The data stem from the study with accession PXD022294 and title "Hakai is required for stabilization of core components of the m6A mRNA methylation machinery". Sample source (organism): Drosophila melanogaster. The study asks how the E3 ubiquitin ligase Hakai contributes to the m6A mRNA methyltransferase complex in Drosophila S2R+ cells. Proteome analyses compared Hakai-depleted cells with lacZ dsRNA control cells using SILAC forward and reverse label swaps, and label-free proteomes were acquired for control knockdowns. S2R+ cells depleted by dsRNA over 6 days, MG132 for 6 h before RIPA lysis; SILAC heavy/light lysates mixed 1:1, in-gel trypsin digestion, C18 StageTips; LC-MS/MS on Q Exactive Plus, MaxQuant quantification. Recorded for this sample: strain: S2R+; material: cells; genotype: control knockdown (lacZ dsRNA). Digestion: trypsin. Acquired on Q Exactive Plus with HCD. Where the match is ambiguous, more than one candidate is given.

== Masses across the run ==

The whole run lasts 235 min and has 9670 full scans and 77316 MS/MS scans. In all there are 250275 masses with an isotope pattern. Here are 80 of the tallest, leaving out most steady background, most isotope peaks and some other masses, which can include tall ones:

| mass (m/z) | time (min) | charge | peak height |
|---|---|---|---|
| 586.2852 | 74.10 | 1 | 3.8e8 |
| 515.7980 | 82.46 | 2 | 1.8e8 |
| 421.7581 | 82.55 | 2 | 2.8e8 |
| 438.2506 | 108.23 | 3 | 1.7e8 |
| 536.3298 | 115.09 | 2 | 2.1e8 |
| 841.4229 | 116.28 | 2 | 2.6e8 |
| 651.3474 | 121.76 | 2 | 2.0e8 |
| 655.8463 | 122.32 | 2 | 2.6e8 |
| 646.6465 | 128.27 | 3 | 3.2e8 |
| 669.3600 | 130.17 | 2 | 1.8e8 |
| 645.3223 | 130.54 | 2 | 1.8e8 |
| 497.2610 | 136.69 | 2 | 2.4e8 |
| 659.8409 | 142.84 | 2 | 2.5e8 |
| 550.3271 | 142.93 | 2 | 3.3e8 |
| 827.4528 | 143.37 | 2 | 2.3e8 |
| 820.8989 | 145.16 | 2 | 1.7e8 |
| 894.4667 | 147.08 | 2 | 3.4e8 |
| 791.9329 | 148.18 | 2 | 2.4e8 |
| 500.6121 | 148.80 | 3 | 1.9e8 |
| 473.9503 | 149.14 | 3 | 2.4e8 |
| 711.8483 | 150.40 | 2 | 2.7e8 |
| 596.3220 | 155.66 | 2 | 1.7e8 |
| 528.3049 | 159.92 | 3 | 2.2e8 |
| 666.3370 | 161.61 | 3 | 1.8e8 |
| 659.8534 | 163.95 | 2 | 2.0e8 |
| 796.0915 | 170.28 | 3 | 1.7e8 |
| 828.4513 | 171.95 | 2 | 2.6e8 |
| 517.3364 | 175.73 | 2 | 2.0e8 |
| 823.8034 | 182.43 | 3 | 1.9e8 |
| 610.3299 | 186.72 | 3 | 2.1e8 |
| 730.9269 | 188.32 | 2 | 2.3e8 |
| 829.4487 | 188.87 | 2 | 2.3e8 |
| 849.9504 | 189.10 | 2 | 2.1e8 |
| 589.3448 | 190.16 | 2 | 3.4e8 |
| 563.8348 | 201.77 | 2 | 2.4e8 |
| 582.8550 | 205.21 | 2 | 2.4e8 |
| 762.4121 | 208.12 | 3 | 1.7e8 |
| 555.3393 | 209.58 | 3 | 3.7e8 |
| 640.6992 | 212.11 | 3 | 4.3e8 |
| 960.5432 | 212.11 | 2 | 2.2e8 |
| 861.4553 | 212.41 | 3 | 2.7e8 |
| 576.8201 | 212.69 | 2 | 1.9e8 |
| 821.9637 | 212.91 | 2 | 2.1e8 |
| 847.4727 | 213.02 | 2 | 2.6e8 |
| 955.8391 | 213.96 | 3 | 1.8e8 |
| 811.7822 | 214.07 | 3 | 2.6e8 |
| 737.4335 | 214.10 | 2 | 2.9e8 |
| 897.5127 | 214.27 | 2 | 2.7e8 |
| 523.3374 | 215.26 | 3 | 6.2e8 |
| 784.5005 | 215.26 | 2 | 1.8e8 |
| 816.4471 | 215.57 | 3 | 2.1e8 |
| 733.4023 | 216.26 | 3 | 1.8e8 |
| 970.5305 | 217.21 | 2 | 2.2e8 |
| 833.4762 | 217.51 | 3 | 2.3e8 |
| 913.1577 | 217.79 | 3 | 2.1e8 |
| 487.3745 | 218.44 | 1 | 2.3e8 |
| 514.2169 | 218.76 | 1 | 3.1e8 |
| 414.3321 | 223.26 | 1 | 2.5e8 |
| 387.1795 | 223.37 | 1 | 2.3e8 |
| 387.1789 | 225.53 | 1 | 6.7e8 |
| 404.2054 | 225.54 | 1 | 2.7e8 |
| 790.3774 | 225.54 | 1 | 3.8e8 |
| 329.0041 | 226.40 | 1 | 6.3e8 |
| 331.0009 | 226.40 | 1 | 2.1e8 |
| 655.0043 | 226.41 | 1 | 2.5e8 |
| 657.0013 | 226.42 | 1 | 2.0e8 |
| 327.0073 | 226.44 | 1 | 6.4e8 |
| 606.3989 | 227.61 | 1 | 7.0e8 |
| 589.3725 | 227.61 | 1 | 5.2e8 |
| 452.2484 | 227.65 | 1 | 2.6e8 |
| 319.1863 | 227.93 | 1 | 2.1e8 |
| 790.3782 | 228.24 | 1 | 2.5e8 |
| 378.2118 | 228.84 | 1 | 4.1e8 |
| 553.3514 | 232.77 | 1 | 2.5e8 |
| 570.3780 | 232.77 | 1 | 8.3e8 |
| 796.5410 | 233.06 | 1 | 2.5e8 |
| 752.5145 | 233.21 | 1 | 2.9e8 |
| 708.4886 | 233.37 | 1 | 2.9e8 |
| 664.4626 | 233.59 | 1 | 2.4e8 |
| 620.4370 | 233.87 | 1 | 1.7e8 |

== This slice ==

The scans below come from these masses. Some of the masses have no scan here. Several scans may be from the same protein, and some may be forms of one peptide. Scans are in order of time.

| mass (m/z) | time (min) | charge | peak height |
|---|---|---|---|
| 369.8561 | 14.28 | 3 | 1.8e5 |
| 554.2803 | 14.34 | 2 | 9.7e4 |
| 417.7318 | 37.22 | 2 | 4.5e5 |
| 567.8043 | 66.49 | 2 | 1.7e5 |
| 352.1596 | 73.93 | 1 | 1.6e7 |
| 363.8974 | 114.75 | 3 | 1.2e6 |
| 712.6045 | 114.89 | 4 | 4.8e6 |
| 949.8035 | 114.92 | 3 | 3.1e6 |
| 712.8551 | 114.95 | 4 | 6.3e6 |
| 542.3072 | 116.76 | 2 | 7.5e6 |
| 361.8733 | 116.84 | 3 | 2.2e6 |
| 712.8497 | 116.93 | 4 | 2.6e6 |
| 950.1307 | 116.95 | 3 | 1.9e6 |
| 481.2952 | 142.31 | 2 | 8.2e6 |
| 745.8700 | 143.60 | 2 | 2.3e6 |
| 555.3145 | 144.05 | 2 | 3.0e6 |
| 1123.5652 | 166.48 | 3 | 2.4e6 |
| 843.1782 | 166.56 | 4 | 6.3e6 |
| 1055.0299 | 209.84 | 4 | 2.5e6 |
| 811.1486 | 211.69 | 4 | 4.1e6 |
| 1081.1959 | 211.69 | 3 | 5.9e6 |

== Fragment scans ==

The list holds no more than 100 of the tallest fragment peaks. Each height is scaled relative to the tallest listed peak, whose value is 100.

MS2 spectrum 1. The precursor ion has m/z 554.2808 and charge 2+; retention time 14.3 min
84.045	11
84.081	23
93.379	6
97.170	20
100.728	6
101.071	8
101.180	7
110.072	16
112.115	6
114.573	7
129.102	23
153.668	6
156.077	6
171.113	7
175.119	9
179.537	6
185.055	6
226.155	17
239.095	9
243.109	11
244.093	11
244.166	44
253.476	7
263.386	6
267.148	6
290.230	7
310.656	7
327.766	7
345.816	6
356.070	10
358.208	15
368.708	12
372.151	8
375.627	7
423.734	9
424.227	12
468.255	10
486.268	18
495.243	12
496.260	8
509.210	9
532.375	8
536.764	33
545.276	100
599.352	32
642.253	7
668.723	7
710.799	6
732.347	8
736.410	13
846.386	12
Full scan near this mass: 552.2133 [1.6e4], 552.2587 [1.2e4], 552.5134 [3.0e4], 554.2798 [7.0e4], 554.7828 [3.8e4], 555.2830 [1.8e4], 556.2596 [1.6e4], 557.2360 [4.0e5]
Top candidate: ENQHIQNPK
How sure: firm
Source protein: Glycerol-3-phosphate acyltransferase 4, isoform D (Gpat4, A0A0B4LGJ9)
Interpreted peaks:
mz,ion
84.045,imm E-H2O
84.081,imm K-NH3
101.071,imm Q
110.072,imm H
129.102,y1-H2O+
226.155,y2-H2O+
243.109,int(NQ)
244.093,b2+
244.166,y2+
358.208,y3+
368.708,y6++
372.151,b3+
424.227,y7-NH3++
468.255,y4-H2O+
486.268,y4+
509.210,b4+
545.276,precursor-H2O++
599.352,y5+
732.347,b6-H2O+
736.410,y6+
846.386,b7-H2O+

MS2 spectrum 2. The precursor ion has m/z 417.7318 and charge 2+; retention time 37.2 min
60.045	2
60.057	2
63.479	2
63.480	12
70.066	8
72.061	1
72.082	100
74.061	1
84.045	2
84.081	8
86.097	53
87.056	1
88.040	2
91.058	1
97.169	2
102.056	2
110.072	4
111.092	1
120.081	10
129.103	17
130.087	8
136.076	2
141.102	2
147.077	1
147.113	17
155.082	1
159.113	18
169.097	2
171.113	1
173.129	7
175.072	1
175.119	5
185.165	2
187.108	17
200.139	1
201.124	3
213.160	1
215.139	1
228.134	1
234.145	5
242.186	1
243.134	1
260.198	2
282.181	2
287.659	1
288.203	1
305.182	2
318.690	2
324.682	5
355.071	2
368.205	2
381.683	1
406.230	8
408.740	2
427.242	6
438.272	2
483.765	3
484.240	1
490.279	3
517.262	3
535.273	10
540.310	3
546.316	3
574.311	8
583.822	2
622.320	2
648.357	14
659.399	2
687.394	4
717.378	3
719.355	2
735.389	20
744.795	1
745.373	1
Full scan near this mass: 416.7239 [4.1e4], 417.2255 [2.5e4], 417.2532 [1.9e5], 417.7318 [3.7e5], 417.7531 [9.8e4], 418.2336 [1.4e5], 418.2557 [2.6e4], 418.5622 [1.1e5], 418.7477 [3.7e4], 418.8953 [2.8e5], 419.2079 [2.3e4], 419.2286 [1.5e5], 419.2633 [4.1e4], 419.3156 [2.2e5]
Top candidate: VSIETASK
How sure: firm
Source protein: Glycerol-3-phosphate acyltransferase 4, isoform D (Gpat4, A0A0B4LGJ9)
Interpreted peaks:
mz,ion
60.045,imm S
72.082,imm V
74.061,imm T
84.045,imm E-H2O
84.081,imm K-NH3
86.097,imm L/I
102.056,imm E
129.103,y1-H2O+
130.087,y1-NH3+
147.113,y1+
159.113,a2+
169.097,b2-H2O+
173.129,int(SI-CO)
187.108,b2+
201.124,int(SI)
215.139,int(IE-CO)
234.145,y2+
243.134,int(IE)
282.181,b3-H2O+
305.182,y3+
324.682,y6++
406.230,y4+
517.262,y5-H2O+
535.273,y5+
648.357,y6+
717.378,y7-H2O+
735.389,y7+

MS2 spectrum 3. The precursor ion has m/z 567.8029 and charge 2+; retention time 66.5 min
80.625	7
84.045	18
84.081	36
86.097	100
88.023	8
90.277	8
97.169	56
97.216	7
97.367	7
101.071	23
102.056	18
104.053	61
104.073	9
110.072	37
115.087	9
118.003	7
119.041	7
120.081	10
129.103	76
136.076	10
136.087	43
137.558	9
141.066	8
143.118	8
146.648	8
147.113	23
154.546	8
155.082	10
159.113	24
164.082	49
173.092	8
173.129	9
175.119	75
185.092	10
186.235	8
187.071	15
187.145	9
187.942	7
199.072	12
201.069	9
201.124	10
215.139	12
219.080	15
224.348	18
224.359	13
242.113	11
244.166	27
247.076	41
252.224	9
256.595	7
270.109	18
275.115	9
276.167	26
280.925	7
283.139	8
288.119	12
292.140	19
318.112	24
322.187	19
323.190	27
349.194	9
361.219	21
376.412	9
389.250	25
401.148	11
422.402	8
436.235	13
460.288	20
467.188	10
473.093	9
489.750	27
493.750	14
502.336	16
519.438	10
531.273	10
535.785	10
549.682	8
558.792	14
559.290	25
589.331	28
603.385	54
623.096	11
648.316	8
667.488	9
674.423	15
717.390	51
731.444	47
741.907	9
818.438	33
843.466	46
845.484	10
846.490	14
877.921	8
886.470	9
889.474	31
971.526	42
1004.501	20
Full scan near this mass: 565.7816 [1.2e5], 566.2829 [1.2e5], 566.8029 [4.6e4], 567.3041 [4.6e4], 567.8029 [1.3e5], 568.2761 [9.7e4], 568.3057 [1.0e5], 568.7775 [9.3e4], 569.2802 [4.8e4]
Top candidate: EGTNGATLITR at M+2
How sure: firm
Source protein: Glycerol-3-phosphate acyltransferase 4, isoform D (Gpat4, A0A0B4LGJ9)
Interpreted peaks:
mz,ion
84.045,imm E-H2O
86.097,imm L/I
102.056,a1+
175.119,y1+
187.071,b2+
270.109,b3-H2O+
276.167,y2+
288.119,b3+
389.250,y3+
502.336,y4+
603.385,y5+
674.423,y6+
731.444,y7+
845.484,y8+
846.490,y8+ 13C

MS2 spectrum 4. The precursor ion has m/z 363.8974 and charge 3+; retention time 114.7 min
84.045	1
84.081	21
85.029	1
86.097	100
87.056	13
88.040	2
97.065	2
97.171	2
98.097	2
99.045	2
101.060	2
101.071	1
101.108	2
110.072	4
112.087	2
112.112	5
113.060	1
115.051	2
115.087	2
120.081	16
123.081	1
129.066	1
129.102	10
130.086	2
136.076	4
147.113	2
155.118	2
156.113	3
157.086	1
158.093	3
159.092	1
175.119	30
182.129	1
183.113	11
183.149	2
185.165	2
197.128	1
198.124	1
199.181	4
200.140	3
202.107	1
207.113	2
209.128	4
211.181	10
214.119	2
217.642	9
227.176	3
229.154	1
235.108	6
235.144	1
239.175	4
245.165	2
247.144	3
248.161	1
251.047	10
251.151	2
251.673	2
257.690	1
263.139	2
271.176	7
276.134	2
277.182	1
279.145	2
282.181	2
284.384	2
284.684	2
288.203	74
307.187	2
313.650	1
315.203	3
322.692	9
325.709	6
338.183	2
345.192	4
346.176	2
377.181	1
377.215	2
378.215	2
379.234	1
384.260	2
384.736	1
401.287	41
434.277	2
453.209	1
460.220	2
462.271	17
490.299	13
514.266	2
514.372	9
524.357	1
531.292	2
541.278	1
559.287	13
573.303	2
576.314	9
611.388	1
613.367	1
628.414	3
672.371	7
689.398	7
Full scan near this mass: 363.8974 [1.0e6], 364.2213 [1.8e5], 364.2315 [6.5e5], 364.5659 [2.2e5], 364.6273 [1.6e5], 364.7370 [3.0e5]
Top candidate: KAYVNLLLR
How sure: firm
Source protein: Glycerol-3-phosphate acyltransferase 4, isoform D (Gpat4, A0A0B4LGJ9)
Interpreted peaks:
mz,ion
84.081,imm K-NH3
86.097,imm L/I
87.056,imm N
101.108,a1+
112.087,imm R-NH3
136.076,imm Y
158.093,y1-NH3+
175.119,y1+
182.129,b2-H2O+
183.113,b2-NH3+
199.181,int(LL-CO)
200.140,b2+
207.113,int(AY-CO)
214.119,int(VN)
227.176,int(LL)
235.108,int(AY)
235.144,int(YV-CO)
257.690,y4++
263.139,int(YV)
271.176,y2-NH3+
288.203,y2+
345.192,b3-H2O+
346.176,b3-NH3+
377.181,int(YVN)
384.260,y3-NH3+
401.287,y3+
434.277,a4+
462.271,b4+
514.372,y4+
559.287,b5-NH3+
576.314,b5+
611.388,y5-NH3+
628.414,y5+
672.371,b6-NH3+
689.398,b6+

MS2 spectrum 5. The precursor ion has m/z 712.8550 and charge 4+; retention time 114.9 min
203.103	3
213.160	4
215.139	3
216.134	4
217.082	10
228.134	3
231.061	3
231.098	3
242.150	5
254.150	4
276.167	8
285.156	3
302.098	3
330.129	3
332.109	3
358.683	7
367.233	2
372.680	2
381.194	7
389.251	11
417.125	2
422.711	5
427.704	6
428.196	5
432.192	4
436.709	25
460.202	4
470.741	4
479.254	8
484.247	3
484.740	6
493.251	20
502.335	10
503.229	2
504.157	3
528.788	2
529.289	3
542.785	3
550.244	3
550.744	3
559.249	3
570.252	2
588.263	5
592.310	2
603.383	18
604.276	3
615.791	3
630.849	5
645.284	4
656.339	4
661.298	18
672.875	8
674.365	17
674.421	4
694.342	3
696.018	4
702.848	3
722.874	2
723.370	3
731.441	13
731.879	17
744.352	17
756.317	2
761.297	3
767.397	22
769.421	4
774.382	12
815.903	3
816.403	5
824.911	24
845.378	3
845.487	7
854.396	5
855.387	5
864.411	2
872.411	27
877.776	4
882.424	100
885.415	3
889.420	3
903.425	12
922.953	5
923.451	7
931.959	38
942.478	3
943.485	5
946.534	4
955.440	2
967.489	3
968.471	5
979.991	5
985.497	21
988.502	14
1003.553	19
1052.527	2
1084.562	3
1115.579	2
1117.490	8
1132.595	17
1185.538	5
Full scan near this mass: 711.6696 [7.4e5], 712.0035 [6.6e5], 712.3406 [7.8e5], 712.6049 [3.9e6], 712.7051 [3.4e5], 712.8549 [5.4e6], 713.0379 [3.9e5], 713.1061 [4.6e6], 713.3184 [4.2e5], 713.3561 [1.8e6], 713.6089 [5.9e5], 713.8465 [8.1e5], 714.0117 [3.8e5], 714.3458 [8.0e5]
Top candidate: TDDKQGVQLVDDADSKEGTNGATLITR at M+1
How sure: firm
Source protein: Glycerol-3-phosphate acyltransferase 4, isoform D (Gpat4, A0A0B4LGJ9)
Interpreted peaks:
mz,ion
213.160,int(LV)
215.139,int(TL)
216.134,int(SK)
217.082,b2+
228.134,int(VQ)
231.061,int(DD)
242.150,int(QL)
276.167,y2+
285.156,int(QGV)
302.098,int(DDA)
330.129,int(VDD)
332.109,b3+
372.680,b7++
389.251,y3+
417.125,int(DDAD)
427.704,b8-H2O++
428.196,b8-NH3++
436.709,b8++
460.202,b4+
484.247,b9-H2O++
484.740,b9-NH3++
493.251,b9++
502.335,y4+
542.785,b10++
570.252,b5-H2O+
588.263,b5+
603.383,y5+
630.849,y12++
645.284,b6+
674.365,y13++
674.421,y6+
722.874,y14-H2O++
723.370,y14-NH3++
731.441,y7+
731.879,y14++
744.352,b7+
767.397,y15++
815.903,y16-H2O++
816.403,y16-NH3++
824.911,y16++
845.487,y8+
854.396,b8-H2O+
855.387,b8-NH3+
872.411,b8+
877.776,y25+++
882.424,y17++
922.953,y18-H2O++
923.451,y18-NH3++
931.959,y18++
946.534,y9+
967.489,b9-H2O+
968.471,b9-NH3+
979.991,y19-NH3++
985.497,b9+
988.502,y19++
1003.553,y10+
1052.527,y20++
1084.562,b10+
1115.579,y11-NH3+
1132.595,y11+

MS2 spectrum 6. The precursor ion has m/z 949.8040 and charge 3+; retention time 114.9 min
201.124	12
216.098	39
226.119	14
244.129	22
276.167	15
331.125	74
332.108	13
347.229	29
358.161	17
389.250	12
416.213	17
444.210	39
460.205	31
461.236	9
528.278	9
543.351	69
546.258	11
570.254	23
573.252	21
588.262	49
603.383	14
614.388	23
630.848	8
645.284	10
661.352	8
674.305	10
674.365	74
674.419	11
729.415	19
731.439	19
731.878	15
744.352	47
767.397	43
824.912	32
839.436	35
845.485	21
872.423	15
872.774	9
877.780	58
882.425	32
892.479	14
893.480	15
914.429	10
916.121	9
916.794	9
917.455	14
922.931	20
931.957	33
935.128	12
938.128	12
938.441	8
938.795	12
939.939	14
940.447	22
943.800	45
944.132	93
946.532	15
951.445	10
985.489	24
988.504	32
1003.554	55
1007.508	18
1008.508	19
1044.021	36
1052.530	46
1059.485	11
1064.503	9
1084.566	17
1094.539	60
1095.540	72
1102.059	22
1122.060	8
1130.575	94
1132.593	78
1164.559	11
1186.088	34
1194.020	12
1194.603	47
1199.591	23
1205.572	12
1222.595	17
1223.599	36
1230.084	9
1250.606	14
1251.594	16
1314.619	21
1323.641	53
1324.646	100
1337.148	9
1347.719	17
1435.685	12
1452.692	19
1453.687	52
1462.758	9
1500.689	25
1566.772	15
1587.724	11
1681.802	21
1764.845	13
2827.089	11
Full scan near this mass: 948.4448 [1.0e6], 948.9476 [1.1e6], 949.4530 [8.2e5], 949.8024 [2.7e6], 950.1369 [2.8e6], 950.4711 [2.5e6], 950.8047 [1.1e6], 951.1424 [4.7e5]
Top candidate: TDDKQGVQLVDDADSKEGTNGATLITR
How sure: firm
Source protein: Glycerol-3-phosphate acyltransferase 4, isoform D (Gpat4, A0A0B4LGJ9)
Interpreted peaks:
mz,ion
216.098,int(TN)
244.129,int(DK)
276.167,y2+
332.108,b3+
389.250,y3+
416.213,int(KEGT)
460.205,b4+
570.254,b5-H2O+
588.262,b5+
603.383,y5+
630.848,y12++
645.284,b6+
674.365,y13++
674.419,y6+
731.439,y7+
731.878,y14++
744.352,b7+
767.397,y15++
824.912,y16++
839.436,y24+++
845.485,y8+
877.780,y25+++
882.425,y17++
916.121,y26+++
922.931,b17++
931.957,y18++
943.800,precursor-H2O+++
944.132,precursor-NH3+++
946.532,y9+
951.445,b18++
985.489,b9+
988.504,y19++
1003.554,y10+
1044.021,y20-NH3++
1052.530,y20++
1084.566,b10+
1102.059,y21++
1122.060,y22-NH3++
1130.575,y22++
1132.593,y11+
1186.088,y23-NH3++
1194.603,y23++
1199.591,b11+
1230.084,b24++
1314.619,b12+
1337.148,b26++
1347.719,y13+
1462.758,y14+
1500.689,b14+
1587.724,b15+

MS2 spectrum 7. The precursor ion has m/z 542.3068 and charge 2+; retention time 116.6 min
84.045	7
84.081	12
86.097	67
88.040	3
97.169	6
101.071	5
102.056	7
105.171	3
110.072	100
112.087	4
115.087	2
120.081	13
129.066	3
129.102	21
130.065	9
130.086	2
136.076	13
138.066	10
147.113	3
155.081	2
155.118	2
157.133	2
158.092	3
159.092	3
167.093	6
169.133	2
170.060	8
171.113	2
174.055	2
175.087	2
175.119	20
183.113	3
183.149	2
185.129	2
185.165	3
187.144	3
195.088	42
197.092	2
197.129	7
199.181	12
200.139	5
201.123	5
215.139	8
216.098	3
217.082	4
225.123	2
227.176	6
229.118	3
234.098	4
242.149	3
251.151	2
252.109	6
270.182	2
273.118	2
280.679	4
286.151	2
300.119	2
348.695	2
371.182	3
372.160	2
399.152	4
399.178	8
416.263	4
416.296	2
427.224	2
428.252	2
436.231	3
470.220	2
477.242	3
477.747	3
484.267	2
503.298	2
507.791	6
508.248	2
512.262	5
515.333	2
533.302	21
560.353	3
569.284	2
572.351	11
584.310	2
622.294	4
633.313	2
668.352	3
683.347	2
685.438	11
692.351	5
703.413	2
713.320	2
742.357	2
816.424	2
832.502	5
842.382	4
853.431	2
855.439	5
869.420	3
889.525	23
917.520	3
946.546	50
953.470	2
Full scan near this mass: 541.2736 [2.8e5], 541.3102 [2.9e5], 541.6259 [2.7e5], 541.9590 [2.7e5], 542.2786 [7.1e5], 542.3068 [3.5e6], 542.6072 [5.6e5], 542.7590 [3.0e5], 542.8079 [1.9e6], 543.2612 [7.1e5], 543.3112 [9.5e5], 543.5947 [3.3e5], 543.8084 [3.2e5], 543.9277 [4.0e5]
Top candidate: HGGFLGVLQR
How sure: firm
Source protein: Glycerol-3-phosphate acyltransferase 4, isoform D (Gpat4, A0A0B4LGJ9)
Interpreted peaks:
mz,ion
84.045,imm Q-NH3
86.097,imm L/I
101.071,imm Q
110.072,imm H
112.087,imm R-NH3
120.081,imm F
158.092,y1-NH3+
167.093,a2+
171.113,int(LG)
175.119,y1+
195.088,b2+
234.098,b3-H2O+
242.149,int(LQ)
252.109,b3+
270.182,int(LGV)
286.151,y2-NH3+
371.182,a4+
399.178,b4+
416.263,y3+
484.267,a5+
512.262,b5+
515.333,y4+
533.302,precursor-H2O++
569.284,b6+
572.351,y5+
668.352,b7+
685.438,y6+
832.502,y7+
889.525,y8+
946.546,y9+

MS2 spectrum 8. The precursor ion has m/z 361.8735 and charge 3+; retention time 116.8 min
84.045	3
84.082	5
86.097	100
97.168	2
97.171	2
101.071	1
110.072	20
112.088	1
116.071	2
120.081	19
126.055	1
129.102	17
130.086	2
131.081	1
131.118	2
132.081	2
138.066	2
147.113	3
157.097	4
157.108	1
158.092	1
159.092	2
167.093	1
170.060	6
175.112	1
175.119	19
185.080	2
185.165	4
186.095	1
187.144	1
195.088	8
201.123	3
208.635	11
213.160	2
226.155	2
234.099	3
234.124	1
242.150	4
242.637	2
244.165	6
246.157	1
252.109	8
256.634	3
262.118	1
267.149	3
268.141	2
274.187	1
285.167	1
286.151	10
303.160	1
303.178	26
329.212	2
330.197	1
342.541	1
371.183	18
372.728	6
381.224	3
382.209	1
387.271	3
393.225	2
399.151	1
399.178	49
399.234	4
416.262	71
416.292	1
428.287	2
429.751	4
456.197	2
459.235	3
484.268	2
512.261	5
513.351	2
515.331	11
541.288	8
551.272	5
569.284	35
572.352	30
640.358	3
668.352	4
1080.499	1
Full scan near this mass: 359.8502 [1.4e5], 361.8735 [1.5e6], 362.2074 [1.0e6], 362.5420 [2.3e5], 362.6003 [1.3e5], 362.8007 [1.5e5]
Same neutral mass as scan 7, in a different charge state and at about the same time. Recurring here: scan 7's b4+, b5+, b6+, b7+, y1+, y3+, y4+ and y5+.
Top candidate: HGGFLGVLQR
How sure: firm
Source protein: Glycerol-3-phosphate acyltransferase 4, isoform D (Gpat4, A0A0B4LGJ9)
Interpreted peaks:
mz,ion
84.045,imm Q-NH3
86.097,imm L/I
101.071,imm Q
110.072,imm H
112.088,imm R-NH3
120.081,imm F
129.102,int(GV-CO)
157.097,int(GV)
157.108,y1-H2O+
158.092,y1-NH3+
167.093,a2+
175.119,y1+
185.165,int(VL-CO)
195.088,b2+
208.635,y3++
213.160,int(VL)
234.099,b3-H2O+
242.150,int(LQ)
252.109,b3+
256.634,b5++
262.118,int(GGF)
285.167,y2-H2O+
286.151,y2-NH3+
303.178,y2+
371.183,a4+
399.178,b4+
399.234,y3-NH3+
416.262,y3+
484.268,a5+
512.261,b5+
515.331,y4+
541.288,a6+
551.272,b6-H2O+
569.284,b6+
572.352,y5+
640.358,a7+
668.352,b7+

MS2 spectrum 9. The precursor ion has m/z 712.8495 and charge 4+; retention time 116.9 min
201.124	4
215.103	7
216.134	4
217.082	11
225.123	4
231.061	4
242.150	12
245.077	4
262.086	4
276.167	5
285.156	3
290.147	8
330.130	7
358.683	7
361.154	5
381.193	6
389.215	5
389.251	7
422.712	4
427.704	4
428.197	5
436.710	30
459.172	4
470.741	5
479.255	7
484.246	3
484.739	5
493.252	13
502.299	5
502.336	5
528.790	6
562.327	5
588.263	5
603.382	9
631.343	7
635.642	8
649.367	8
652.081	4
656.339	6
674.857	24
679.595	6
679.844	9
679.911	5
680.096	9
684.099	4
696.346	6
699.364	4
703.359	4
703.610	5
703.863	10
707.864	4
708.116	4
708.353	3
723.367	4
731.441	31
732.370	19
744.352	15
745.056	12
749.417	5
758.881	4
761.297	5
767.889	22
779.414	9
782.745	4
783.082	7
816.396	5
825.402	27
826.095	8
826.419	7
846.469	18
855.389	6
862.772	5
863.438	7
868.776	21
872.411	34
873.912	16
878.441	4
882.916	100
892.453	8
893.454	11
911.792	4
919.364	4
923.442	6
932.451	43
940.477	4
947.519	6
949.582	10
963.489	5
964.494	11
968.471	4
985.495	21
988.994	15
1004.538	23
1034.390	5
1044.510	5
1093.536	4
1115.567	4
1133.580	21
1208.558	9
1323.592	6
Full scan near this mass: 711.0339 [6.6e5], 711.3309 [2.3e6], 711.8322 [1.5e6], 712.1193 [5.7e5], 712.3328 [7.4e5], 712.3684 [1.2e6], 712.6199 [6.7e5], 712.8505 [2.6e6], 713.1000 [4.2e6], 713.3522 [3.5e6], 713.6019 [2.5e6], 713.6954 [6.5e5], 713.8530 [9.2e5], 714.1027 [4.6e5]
Relative to scan 6, the neutral mass is about 0.98 Da heavier. Shared peaks include scan 6's b5+, b7+, b9+, y2+, y3+, y5+ and y7+. Moved by the same mass, divided by the ion's charge: scan 6's y8+ to 846.469, y9+ to 947.519, y10+ to 1004.538, y11+ to 1133.580, y12++ to 631.343.
Top candidate: TDDKQGVQLVDDADSKEGTN[Deamidated]GATLITR
How sure: firm
Source protein: Glycerol-3-phosphate acyltransferase 4, isoform D (Gpat4, A0A0B4LGJ9)
Interpreted peaks:
mz,ion
215.103,int(VD)
216.134,int(SK)
217.082,b2+
231.061,int(DD)
242.150,int(QL)
276.167,y2+
285.156,int(QGV)
330.130,int(VDD)
389.251,y3+
427.704,b8-H2O++
428.197,b8-NH3++
436.710,b8++
484.246,b9-H2O++
484.739,b9-NH3++
493.252,b9++
502.336,y4+
588.263,b5+
603.382,y5+
631.343,y12++
674.857,y13++
708.353,precursor-H2O++++
723.367,y14-H2O++
731.441,y7+
732.370,y14++
744.352,b7+
758.881,y15-H2O++
767.889,y15++
816.396,y16-H2O++
825.402,y16++
846.469,y8+
855.389,b8-NH3+
872.411,b8+
873.912,y17-H2O++
882.916,y17++
923.442,y18-H2O++
932.451,y18++
947.519,y9+
968.471,b9-NH3+
985.495,b9+
988.994,y19++
1004.538,y10+
1044.510,y20-NH3++
1115.567,y11-H2O+
1133.580,y11+

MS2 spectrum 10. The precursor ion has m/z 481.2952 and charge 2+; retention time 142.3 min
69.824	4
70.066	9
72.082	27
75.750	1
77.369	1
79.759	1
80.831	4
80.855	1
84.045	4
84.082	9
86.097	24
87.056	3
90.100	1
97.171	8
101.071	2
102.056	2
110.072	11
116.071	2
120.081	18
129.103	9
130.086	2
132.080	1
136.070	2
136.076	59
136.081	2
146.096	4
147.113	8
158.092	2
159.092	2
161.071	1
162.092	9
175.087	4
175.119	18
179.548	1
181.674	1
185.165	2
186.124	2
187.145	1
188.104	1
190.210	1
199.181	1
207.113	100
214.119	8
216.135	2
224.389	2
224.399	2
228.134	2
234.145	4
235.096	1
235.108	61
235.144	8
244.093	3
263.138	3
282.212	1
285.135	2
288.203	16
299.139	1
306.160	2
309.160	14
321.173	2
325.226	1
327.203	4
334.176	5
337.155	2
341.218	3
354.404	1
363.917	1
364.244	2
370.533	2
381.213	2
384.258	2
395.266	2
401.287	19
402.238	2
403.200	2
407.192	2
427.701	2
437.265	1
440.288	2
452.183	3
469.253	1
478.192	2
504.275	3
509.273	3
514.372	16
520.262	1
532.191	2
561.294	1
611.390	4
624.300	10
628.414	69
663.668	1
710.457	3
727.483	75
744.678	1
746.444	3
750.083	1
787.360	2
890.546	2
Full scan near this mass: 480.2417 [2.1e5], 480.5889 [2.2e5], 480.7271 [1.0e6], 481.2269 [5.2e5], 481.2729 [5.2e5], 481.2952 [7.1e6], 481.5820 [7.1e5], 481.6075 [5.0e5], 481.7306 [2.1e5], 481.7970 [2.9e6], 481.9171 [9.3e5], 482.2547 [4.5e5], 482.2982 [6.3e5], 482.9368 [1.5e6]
Relative to scan 4, this peptide measures about 128.09 Da lighter. The peaks in common include scan 4's y1+, y2+, y3+, y4+ and y5+. Shifted by that mass: that scan's b4+ to 334.176 (b3+ here).
Top candidate: AYVNLLLR
How sure: firm
Source protein: Glycerol-3-phosphate acyltransferase 4, isoform D (Gpat4, A0A0B4LGJ9)
Interpreted peaks:
mz,ion
72.082,imm V
86.097,imm L/I
87.056,imm N
136.076,imm Y
158.092,y1-NH3+
175.119,y1+
186.124,int(VN-CO)
207.113,a2+
214.119,int(VN)
228.134,int(NL)
235.108,b2+
235.144,int(YV-CO)
263.138,int(YV)
288.203,y2+
327.203,int(VNL)
334.176,b3+
341.218,int(NLL)
364.244,y6++
384.258,y3-NH3+
401.287,y3+
437.265,y7-NH3++
440.288,int(VNLL)
514.372,y4+
611.390,y5-NH3+
628.414,y5+
710.457,y6-NH3+
727.483,y6+
890.546,y7+

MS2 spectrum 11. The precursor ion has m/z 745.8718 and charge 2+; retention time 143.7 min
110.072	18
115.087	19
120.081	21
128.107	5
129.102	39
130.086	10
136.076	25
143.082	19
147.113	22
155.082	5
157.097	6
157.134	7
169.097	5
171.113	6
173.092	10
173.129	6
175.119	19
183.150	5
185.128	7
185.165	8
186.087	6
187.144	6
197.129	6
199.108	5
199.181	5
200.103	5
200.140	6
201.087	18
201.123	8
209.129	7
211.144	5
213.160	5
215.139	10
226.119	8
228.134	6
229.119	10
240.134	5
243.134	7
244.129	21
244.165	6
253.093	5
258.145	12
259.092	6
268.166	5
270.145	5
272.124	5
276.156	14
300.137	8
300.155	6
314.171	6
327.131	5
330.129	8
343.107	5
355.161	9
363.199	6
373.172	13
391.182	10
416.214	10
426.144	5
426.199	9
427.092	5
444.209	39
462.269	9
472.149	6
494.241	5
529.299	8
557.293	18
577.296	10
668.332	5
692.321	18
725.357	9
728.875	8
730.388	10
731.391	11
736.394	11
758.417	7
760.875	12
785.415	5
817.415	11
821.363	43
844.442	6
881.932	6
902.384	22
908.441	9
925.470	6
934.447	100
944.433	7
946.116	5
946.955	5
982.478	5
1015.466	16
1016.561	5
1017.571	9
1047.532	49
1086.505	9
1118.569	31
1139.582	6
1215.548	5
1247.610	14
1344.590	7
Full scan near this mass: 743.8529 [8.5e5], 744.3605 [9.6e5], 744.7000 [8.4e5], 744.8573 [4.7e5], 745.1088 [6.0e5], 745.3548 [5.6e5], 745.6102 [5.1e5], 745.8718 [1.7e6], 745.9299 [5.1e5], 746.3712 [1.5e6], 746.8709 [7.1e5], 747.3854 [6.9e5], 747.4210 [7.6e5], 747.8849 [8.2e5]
Top candidate: SGVEAIIEDDVTSR
How sure: firm
Source protein: Glycerol-3-phosphate acyltransferase 4, isoform D (Gpat4, A0A0B4LGJ9)
Interpreted peaks:
mz,ion
175.119,y1+
226.119,b3-H2O+
244.129,b3+
300.155,int(VEA)
314.171,int(EAI)
330.129,int(DDV)
355.161,b4-H2O+
363.199,y3+
373.172,b4+
416.214,a5+
426.199,b5-H2O+
444.209,b5+
462.269,y4+
529.299,a6+
557.293,b6+
577.296,y5+
692.321,y6+
821.363,y7+
934.447,y8+
1047.532,y9+
1118.569,y10+
1247.610,y11+
Likely co-fragmented peptide: AAETERDELAEEIANNANKGSLM[Oxidation]IDEK, charge 4, m/z 745.11; its peaks: b2+ 143.082, y1+ 147.113, b3+ 272.124, y2+ 276.156, y3+ 391.182, b8+ 902.384, y8+ 908.441, b9+ 1015.466, b10+ 1086.505, b11+ 1215.548, b12+ 1344.590

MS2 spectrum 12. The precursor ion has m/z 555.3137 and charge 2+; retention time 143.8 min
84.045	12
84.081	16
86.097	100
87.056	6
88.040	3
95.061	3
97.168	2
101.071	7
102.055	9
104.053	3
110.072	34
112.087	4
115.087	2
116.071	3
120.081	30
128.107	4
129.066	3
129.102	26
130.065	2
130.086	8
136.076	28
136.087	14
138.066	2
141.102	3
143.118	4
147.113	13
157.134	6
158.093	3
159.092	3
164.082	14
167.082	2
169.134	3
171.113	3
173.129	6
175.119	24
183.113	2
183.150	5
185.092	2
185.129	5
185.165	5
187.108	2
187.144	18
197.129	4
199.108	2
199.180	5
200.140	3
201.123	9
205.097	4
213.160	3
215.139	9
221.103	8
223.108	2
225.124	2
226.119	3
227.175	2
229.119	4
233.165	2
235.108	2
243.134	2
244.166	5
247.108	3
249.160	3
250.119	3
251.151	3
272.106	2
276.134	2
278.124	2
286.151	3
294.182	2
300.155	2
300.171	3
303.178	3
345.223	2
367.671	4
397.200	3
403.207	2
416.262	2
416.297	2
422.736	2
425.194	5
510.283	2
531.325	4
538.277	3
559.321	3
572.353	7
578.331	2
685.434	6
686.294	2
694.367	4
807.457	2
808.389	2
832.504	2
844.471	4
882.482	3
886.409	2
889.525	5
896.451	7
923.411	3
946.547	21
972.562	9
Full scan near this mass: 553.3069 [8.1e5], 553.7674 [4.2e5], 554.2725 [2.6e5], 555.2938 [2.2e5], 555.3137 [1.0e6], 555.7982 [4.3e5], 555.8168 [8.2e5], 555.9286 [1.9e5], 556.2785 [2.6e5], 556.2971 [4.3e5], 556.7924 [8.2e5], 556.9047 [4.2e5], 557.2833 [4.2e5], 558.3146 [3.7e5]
Against scan 7, this peptide measures about 26.01 Da heavier. The peaks in common include that scan's y1+, y3+, y5+, y6+, y7+, y8+ and y9+. Shifted by that mass: that scan's b2+ to 221.103, b3+ to 278.124, b4+ to 425.194, b5+ to 538.277, b7+ to 694.367.
Top candidate: [Delta:H(2)C(2)]-HGGFLGVLQR
How sure: good
Source protein: Glycerol-3-phosphate acyltransferase 4, isoform D (Gpat4, A0A0B4LGJ9)
Interpreted peaks:
mz,ion
84.045,imm Q-NH3
86.097,imm L/I
101.071,imm Q
110.072,imm H
112.087,imm R-NH3
120.081,imm F
136.087,a1+
143.118,int(LG-CO)
158.093,y1-NH3+
164.082,b1+
171.113,int(LG)
175.119,y1+
185.165,int(VL-CO)
205.097,int(GF)
213.160,int(VL)
221.103,b2+
278.124,b3+
286.151,y2-NH3+
303.178,y2+
397.200,a4+
416.262,y3+
425.194,b4+
510.283,a5+
538.277,b5+
572.353,y5+
685.434,y6+
694.367,b7+
807.457,b8+
832.504,y7+
889.525,y8+
946.547,y9+

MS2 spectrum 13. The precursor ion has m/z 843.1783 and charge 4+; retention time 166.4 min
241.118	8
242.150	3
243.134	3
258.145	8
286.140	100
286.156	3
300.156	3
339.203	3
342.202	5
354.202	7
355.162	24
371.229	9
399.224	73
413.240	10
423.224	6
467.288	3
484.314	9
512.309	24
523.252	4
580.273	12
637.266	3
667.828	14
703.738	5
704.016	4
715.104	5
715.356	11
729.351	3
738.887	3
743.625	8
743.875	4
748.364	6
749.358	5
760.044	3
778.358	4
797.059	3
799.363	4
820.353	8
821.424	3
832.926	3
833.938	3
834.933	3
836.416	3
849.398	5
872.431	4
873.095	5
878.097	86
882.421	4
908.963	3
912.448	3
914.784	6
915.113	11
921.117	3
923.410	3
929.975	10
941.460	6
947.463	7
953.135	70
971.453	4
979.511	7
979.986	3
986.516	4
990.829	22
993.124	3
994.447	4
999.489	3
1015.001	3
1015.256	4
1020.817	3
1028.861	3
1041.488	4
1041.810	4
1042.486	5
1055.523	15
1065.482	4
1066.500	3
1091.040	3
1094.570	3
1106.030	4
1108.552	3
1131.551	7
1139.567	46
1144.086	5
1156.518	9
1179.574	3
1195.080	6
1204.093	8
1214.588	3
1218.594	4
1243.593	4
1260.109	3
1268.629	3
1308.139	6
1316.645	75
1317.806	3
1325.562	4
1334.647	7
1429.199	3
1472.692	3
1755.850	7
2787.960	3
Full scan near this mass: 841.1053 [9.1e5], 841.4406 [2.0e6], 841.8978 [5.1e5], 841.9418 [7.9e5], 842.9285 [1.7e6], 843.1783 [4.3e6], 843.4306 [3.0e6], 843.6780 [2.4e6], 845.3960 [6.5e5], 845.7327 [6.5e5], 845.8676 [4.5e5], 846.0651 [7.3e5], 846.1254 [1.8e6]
Top candidate: DAVLLPQPQEPAPEKPVSSTKDEINFDFEK at M+1
How sure: firm
Source protein: Glycerol-3-phosphate acyltransferase 4, isoform D (Gpat4, A0A0B4LGJ9)
Interpreted peaks:
mz,ion
243.134,int(EI)
258.145,a3+
286.140,b3+
339.203,int(LPQ)
355.162,int(PQE)
371.229,a4+
399.224,b4+
423.224,y3+
484.314,a5+
512.309,b5+
523.252,int(PQEPA)
580.273,int(PQPQE)
704.016,y18+++
760.044,y20+++
799.363,y6+
878.097,y23+++
912.448,y7+
953.135,y25+++
990.829,y26+++
1041.488,y8+
1042.486,y8+ 13C
1055.523,y18++
1091.040,y19++
1139.567,y20++
1156.518,y9+
1195.080,y21-H2O++
1204.093,y21++
1308.139,y23-NH3++
1316.645,y23++
1429.199,y25++
1472.692,y12+
1755.850,y15+

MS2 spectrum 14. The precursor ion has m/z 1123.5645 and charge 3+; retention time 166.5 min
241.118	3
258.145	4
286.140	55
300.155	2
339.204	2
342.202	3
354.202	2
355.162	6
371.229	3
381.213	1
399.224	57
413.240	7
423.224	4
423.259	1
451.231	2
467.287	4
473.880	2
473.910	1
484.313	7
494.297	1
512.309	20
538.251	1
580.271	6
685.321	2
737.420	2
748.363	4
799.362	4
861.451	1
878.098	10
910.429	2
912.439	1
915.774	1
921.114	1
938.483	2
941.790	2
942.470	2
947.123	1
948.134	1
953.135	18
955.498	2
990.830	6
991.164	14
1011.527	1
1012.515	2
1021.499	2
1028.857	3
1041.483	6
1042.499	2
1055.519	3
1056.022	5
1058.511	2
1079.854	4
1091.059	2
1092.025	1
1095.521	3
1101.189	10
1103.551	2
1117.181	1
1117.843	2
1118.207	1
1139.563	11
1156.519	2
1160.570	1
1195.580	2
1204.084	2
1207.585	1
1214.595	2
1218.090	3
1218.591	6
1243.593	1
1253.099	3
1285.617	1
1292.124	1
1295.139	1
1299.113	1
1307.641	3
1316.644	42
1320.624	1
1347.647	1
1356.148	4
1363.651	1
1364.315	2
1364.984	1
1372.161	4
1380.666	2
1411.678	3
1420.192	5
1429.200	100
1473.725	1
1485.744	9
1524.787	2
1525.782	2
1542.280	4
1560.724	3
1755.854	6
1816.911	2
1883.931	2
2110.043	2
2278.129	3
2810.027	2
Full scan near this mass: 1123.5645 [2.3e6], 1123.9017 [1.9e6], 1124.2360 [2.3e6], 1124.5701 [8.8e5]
Top candidate: DAVLLPQPQEPAPEKPVSSTKDEINFDFEK
How sure: firm
Source protein: Glycerol-3-phosphate acyltransferase 4, isoform D (Gpat4, A0A0B4LGJ9)
Interpreted peaks:
mz,ion
258.145,a3+
286.140,b3+
339.204,int(LPQ)
355.162,int(PQE)
371.229,a4+
381.213,b4-H2O+
399.224,b4+
423.224,y3+
451.231,int(PQPQ)
484.313,a5+
494.297,b5-H2O+
512.309,b5+
538.251,y4+
580.271,int(PQPQE)
685.321,y5+
737.420,b7+
799.362,y6+
912.439,y7+
942.470,y16++
1041.483,y8+
1055.519,y18++
1056.022,y18++ 13C
1139.563,y20++
1156.519,y9+
1195.580,y21-NH3++
1204.084,y21++
1307.641,y23-H2O++
1316.644,y23++
1372.161,y24-NH3++
1380.666,y24++
1420.192,y25-H2O++
1429.200,y25++
1473.725,b27++
1485.744,b14+
1542.280,y27++
1755.854,y15+
1883.931,y16+
2110.043,y18+
2278.129,y20+

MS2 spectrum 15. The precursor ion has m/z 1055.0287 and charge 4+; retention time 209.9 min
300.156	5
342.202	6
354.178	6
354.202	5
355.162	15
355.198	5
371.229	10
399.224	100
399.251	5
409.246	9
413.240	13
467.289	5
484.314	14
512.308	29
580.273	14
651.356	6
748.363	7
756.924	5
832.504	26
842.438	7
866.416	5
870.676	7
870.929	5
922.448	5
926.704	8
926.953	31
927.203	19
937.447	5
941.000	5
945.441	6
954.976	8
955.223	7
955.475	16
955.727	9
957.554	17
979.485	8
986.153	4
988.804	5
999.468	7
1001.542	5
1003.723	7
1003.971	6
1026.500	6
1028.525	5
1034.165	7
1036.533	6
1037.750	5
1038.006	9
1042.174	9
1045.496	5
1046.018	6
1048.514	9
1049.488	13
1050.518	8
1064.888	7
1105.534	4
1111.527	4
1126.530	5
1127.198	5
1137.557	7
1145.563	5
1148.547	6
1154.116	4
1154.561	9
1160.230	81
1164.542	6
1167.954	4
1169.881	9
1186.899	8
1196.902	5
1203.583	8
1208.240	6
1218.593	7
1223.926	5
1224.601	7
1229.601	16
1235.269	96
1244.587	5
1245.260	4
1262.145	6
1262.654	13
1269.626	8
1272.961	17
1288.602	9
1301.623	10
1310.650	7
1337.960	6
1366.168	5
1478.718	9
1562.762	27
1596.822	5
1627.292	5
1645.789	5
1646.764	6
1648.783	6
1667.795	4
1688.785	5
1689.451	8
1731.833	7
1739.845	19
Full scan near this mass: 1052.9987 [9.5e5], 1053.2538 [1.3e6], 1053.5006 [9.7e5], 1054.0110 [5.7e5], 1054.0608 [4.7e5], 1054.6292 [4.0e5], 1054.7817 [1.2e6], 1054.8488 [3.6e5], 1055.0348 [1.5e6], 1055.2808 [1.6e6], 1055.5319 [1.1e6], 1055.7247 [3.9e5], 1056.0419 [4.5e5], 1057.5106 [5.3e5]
Top candidate: DAVLLPQPQEPAPEKPVSSTKDEINFDFEKC[Nethylmaleimide]LDYVK at M+2
How sure: good
Source protein: Glycerol-3-phosphate acyltransferase 4, isoform D (Gpat4, A0A0B4LGJ9)
Interpreted peaks:
mz,ion
354.178,int(QPQ)
355.162,int(PQE)
355.198,int(PEK)
371.229,a4+
399.224,b4+
409.246,y3+
484.314,a5+
512.308,b5+
580.273,int(PQPQE)
870.929,y13-H2O++
986.153,y24+++
1042.174,y26+++
1105.534,y8-NH3+
1160.230,y29+++
1235.269,y31+++
1244.587,y20-NH3++
1269.626,y9+
1272.961,y32+++
1301.623,y21++
1310.650,y33+++
1478.718,y24++
1562.762,y26++
1596.822,b15-NH3+
1627.292,y27++
1739.845,y29++

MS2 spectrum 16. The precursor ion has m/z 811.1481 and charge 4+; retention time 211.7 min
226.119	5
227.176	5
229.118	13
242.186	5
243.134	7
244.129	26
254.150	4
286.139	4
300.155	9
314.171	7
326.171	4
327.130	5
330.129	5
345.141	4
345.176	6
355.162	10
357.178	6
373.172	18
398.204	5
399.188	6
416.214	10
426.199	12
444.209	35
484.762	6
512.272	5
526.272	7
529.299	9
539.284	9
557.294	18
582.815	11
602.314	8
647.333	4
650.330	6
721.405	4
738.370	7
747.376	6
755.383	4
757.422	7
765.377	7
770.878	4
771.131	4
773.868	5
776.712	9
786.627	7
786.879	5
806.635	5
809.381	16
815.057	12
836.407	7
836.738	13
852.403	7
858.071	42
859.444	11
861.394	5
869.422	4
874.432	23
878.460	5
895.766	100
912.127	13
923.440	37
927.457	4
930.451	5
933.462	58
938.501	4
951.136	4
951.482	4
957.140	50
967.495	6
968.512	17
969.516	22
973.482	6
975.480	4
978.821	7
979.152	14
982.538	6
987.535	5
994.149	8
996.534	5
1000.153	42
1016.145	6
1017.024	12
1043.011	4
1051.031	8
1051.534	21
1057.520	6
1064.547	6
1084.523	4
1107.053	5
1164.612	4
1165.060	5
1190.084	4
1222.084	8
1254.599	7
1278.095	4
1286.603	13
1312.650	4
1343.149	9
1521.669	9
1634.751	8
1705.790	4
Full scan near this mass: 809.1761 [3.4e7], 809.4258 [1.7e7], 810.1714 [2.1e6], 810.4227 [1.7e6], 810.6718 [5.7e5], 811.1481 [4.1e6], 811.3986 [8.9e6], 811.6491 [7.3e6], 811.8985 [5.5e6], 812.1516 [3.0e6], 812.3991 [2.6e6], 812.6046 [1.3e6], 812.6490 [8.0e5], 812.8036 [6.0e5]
Relative to scan 11, the neutral mass is about 1750.83 Da heavier. Recurring here: that scan's b3+, b4+, b5+ and b6+.
Top candidate: SGVEAIIEDDVTSRFEAEELKSWNM[Oxidation]LTR
How sure: firm
Source protein: Glycerol-3-phosphate acyltransferase 4, isoform D (Gpat4, A0A0B4LGJ9)
Interpreted peaks:
mz,ion
226.119,b3-H2O+
227.176,int(II)
229.118,int(VE)
242.186,int(LK)
243.134,int(IE)
244.129,b3+
286.139,int(GVE)
300.155,int(VEA)
314.171,int(EAI)
330.129,int(DDV)
345.176,a4+
355.162,b4-H2O+
357.178,int(GVEA)
373.172,b4+
416.214,a5+
426.199,b5-H2O+
444.209,b5+
526.272,y8++
529.299,a6+
539.284,b6-H2O+
557.294,b6+
582.815,y9++
647.333,y10++
650.330,y5+
738.370,y18+++
747.376,y12++
776.712,y19+++
815.057,y20+++
836.407,y6+
858.071,y21+++
859.444,y7-CH4SO+
895.766,y22+++
923.440,y7+
933.462,y23+++
957.140,y24+++
987.535,y8-CH4SO+
1000.153,y25+++
1051.534,y8+
1057.520,y17++
1107.053,y18++
1164.612,y9+
1190.084,y20-CH4SO++
1222.084,y20++
1254.599,y21-CH4SO++
1278.095,y21-NH3++
1286.603,y21++
1343.149,y22++

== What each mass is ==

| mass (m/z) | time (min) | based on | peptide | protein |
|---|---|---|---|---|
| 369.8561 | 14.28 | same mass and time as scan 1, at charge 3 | ENQHIQNPK | Gpat4 |
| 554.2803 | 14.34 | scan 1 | ENQHIQNPK | Gpat4 |
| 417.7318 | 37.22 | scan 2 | VSIETASK | Gpat4 |
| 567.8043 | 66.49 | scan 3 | EGTNGATLITR at M+2 | Gpat4 |
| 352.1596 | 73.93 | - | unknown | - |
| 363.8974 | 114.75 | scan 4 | KAYVNLLLR | Gpat4 |
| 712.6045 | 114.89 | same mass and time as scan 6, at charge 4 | TDDKQGVQLVDDADSKEGTNGATLITR | Gpat4 |
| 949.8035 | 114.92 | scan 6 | TDDKQGVQLVDDADSKEGTNGATLITR | Gpat4 |
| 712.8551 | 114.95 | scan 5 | TDDKQGVQLVDDADSKEGTNGATLITR at M+1 | Gpat4 |
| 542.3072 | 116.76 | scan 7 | HGGFLGVLQR | Gpat4 |
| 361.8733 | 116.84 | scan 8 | HGGFLGVLQR | Gpat4 |
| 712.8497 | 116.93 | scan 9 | TDDKQGVQLVDDADSKEGTN[Deamidated]GATLITR | Gpat4 |
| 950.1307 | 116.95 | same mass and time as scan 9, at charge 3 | TDDKQGVQLVDDADSKEGTN[Deamidated]GATLITR | Gpat4 |
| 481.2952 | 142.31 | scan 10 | AYVNLLLR | Gpat4 |
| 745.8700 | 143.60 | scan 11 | SGVEAIIEDDVTSR | Gpat4 |
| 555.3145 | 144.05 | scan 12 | [Delta:H(2)C(2)]-HGGFLGVLQR | Gpat4 |
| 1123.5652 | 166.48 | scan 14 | DAVLLPQPQEPAPEKPVSSTKDEINFDFEK | Gpat4 |
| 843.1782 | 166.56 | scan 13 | DAVLLPQPQEPAPEKPVSSTKDEINFDFEK at M+1 | Gpat4 |
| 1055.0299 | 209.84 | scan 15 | DAVLLPQPQEPAPEKPVSSTKDEINFDFEKC[Nethylmaleimide]LDYVK at M+2 | Gpat4 |
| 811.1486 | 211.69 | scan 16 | SGVEAIIEDDVTSRFEAEELKSWNM[Oxidation]LTR | Gpat4 |
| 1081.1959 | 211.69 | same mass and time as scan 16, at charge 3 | SGVEAIIEDDVTSRFEAEELKSWNM[Oxidation]LTR | Gpat4 |

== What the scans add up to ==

- Scans 1, 2, 3, 4, 5, 6, 7, 8, 9, 10, 11, 12, 13, 14, 15 and 16: 11 peptides of Glycerol-3-phosphate acyltransferase 4, isoform D (Gpat4, A0A0B4LGJ9). These scans cover residues 34-42, 49-156 and 356-365 of its 537 residues.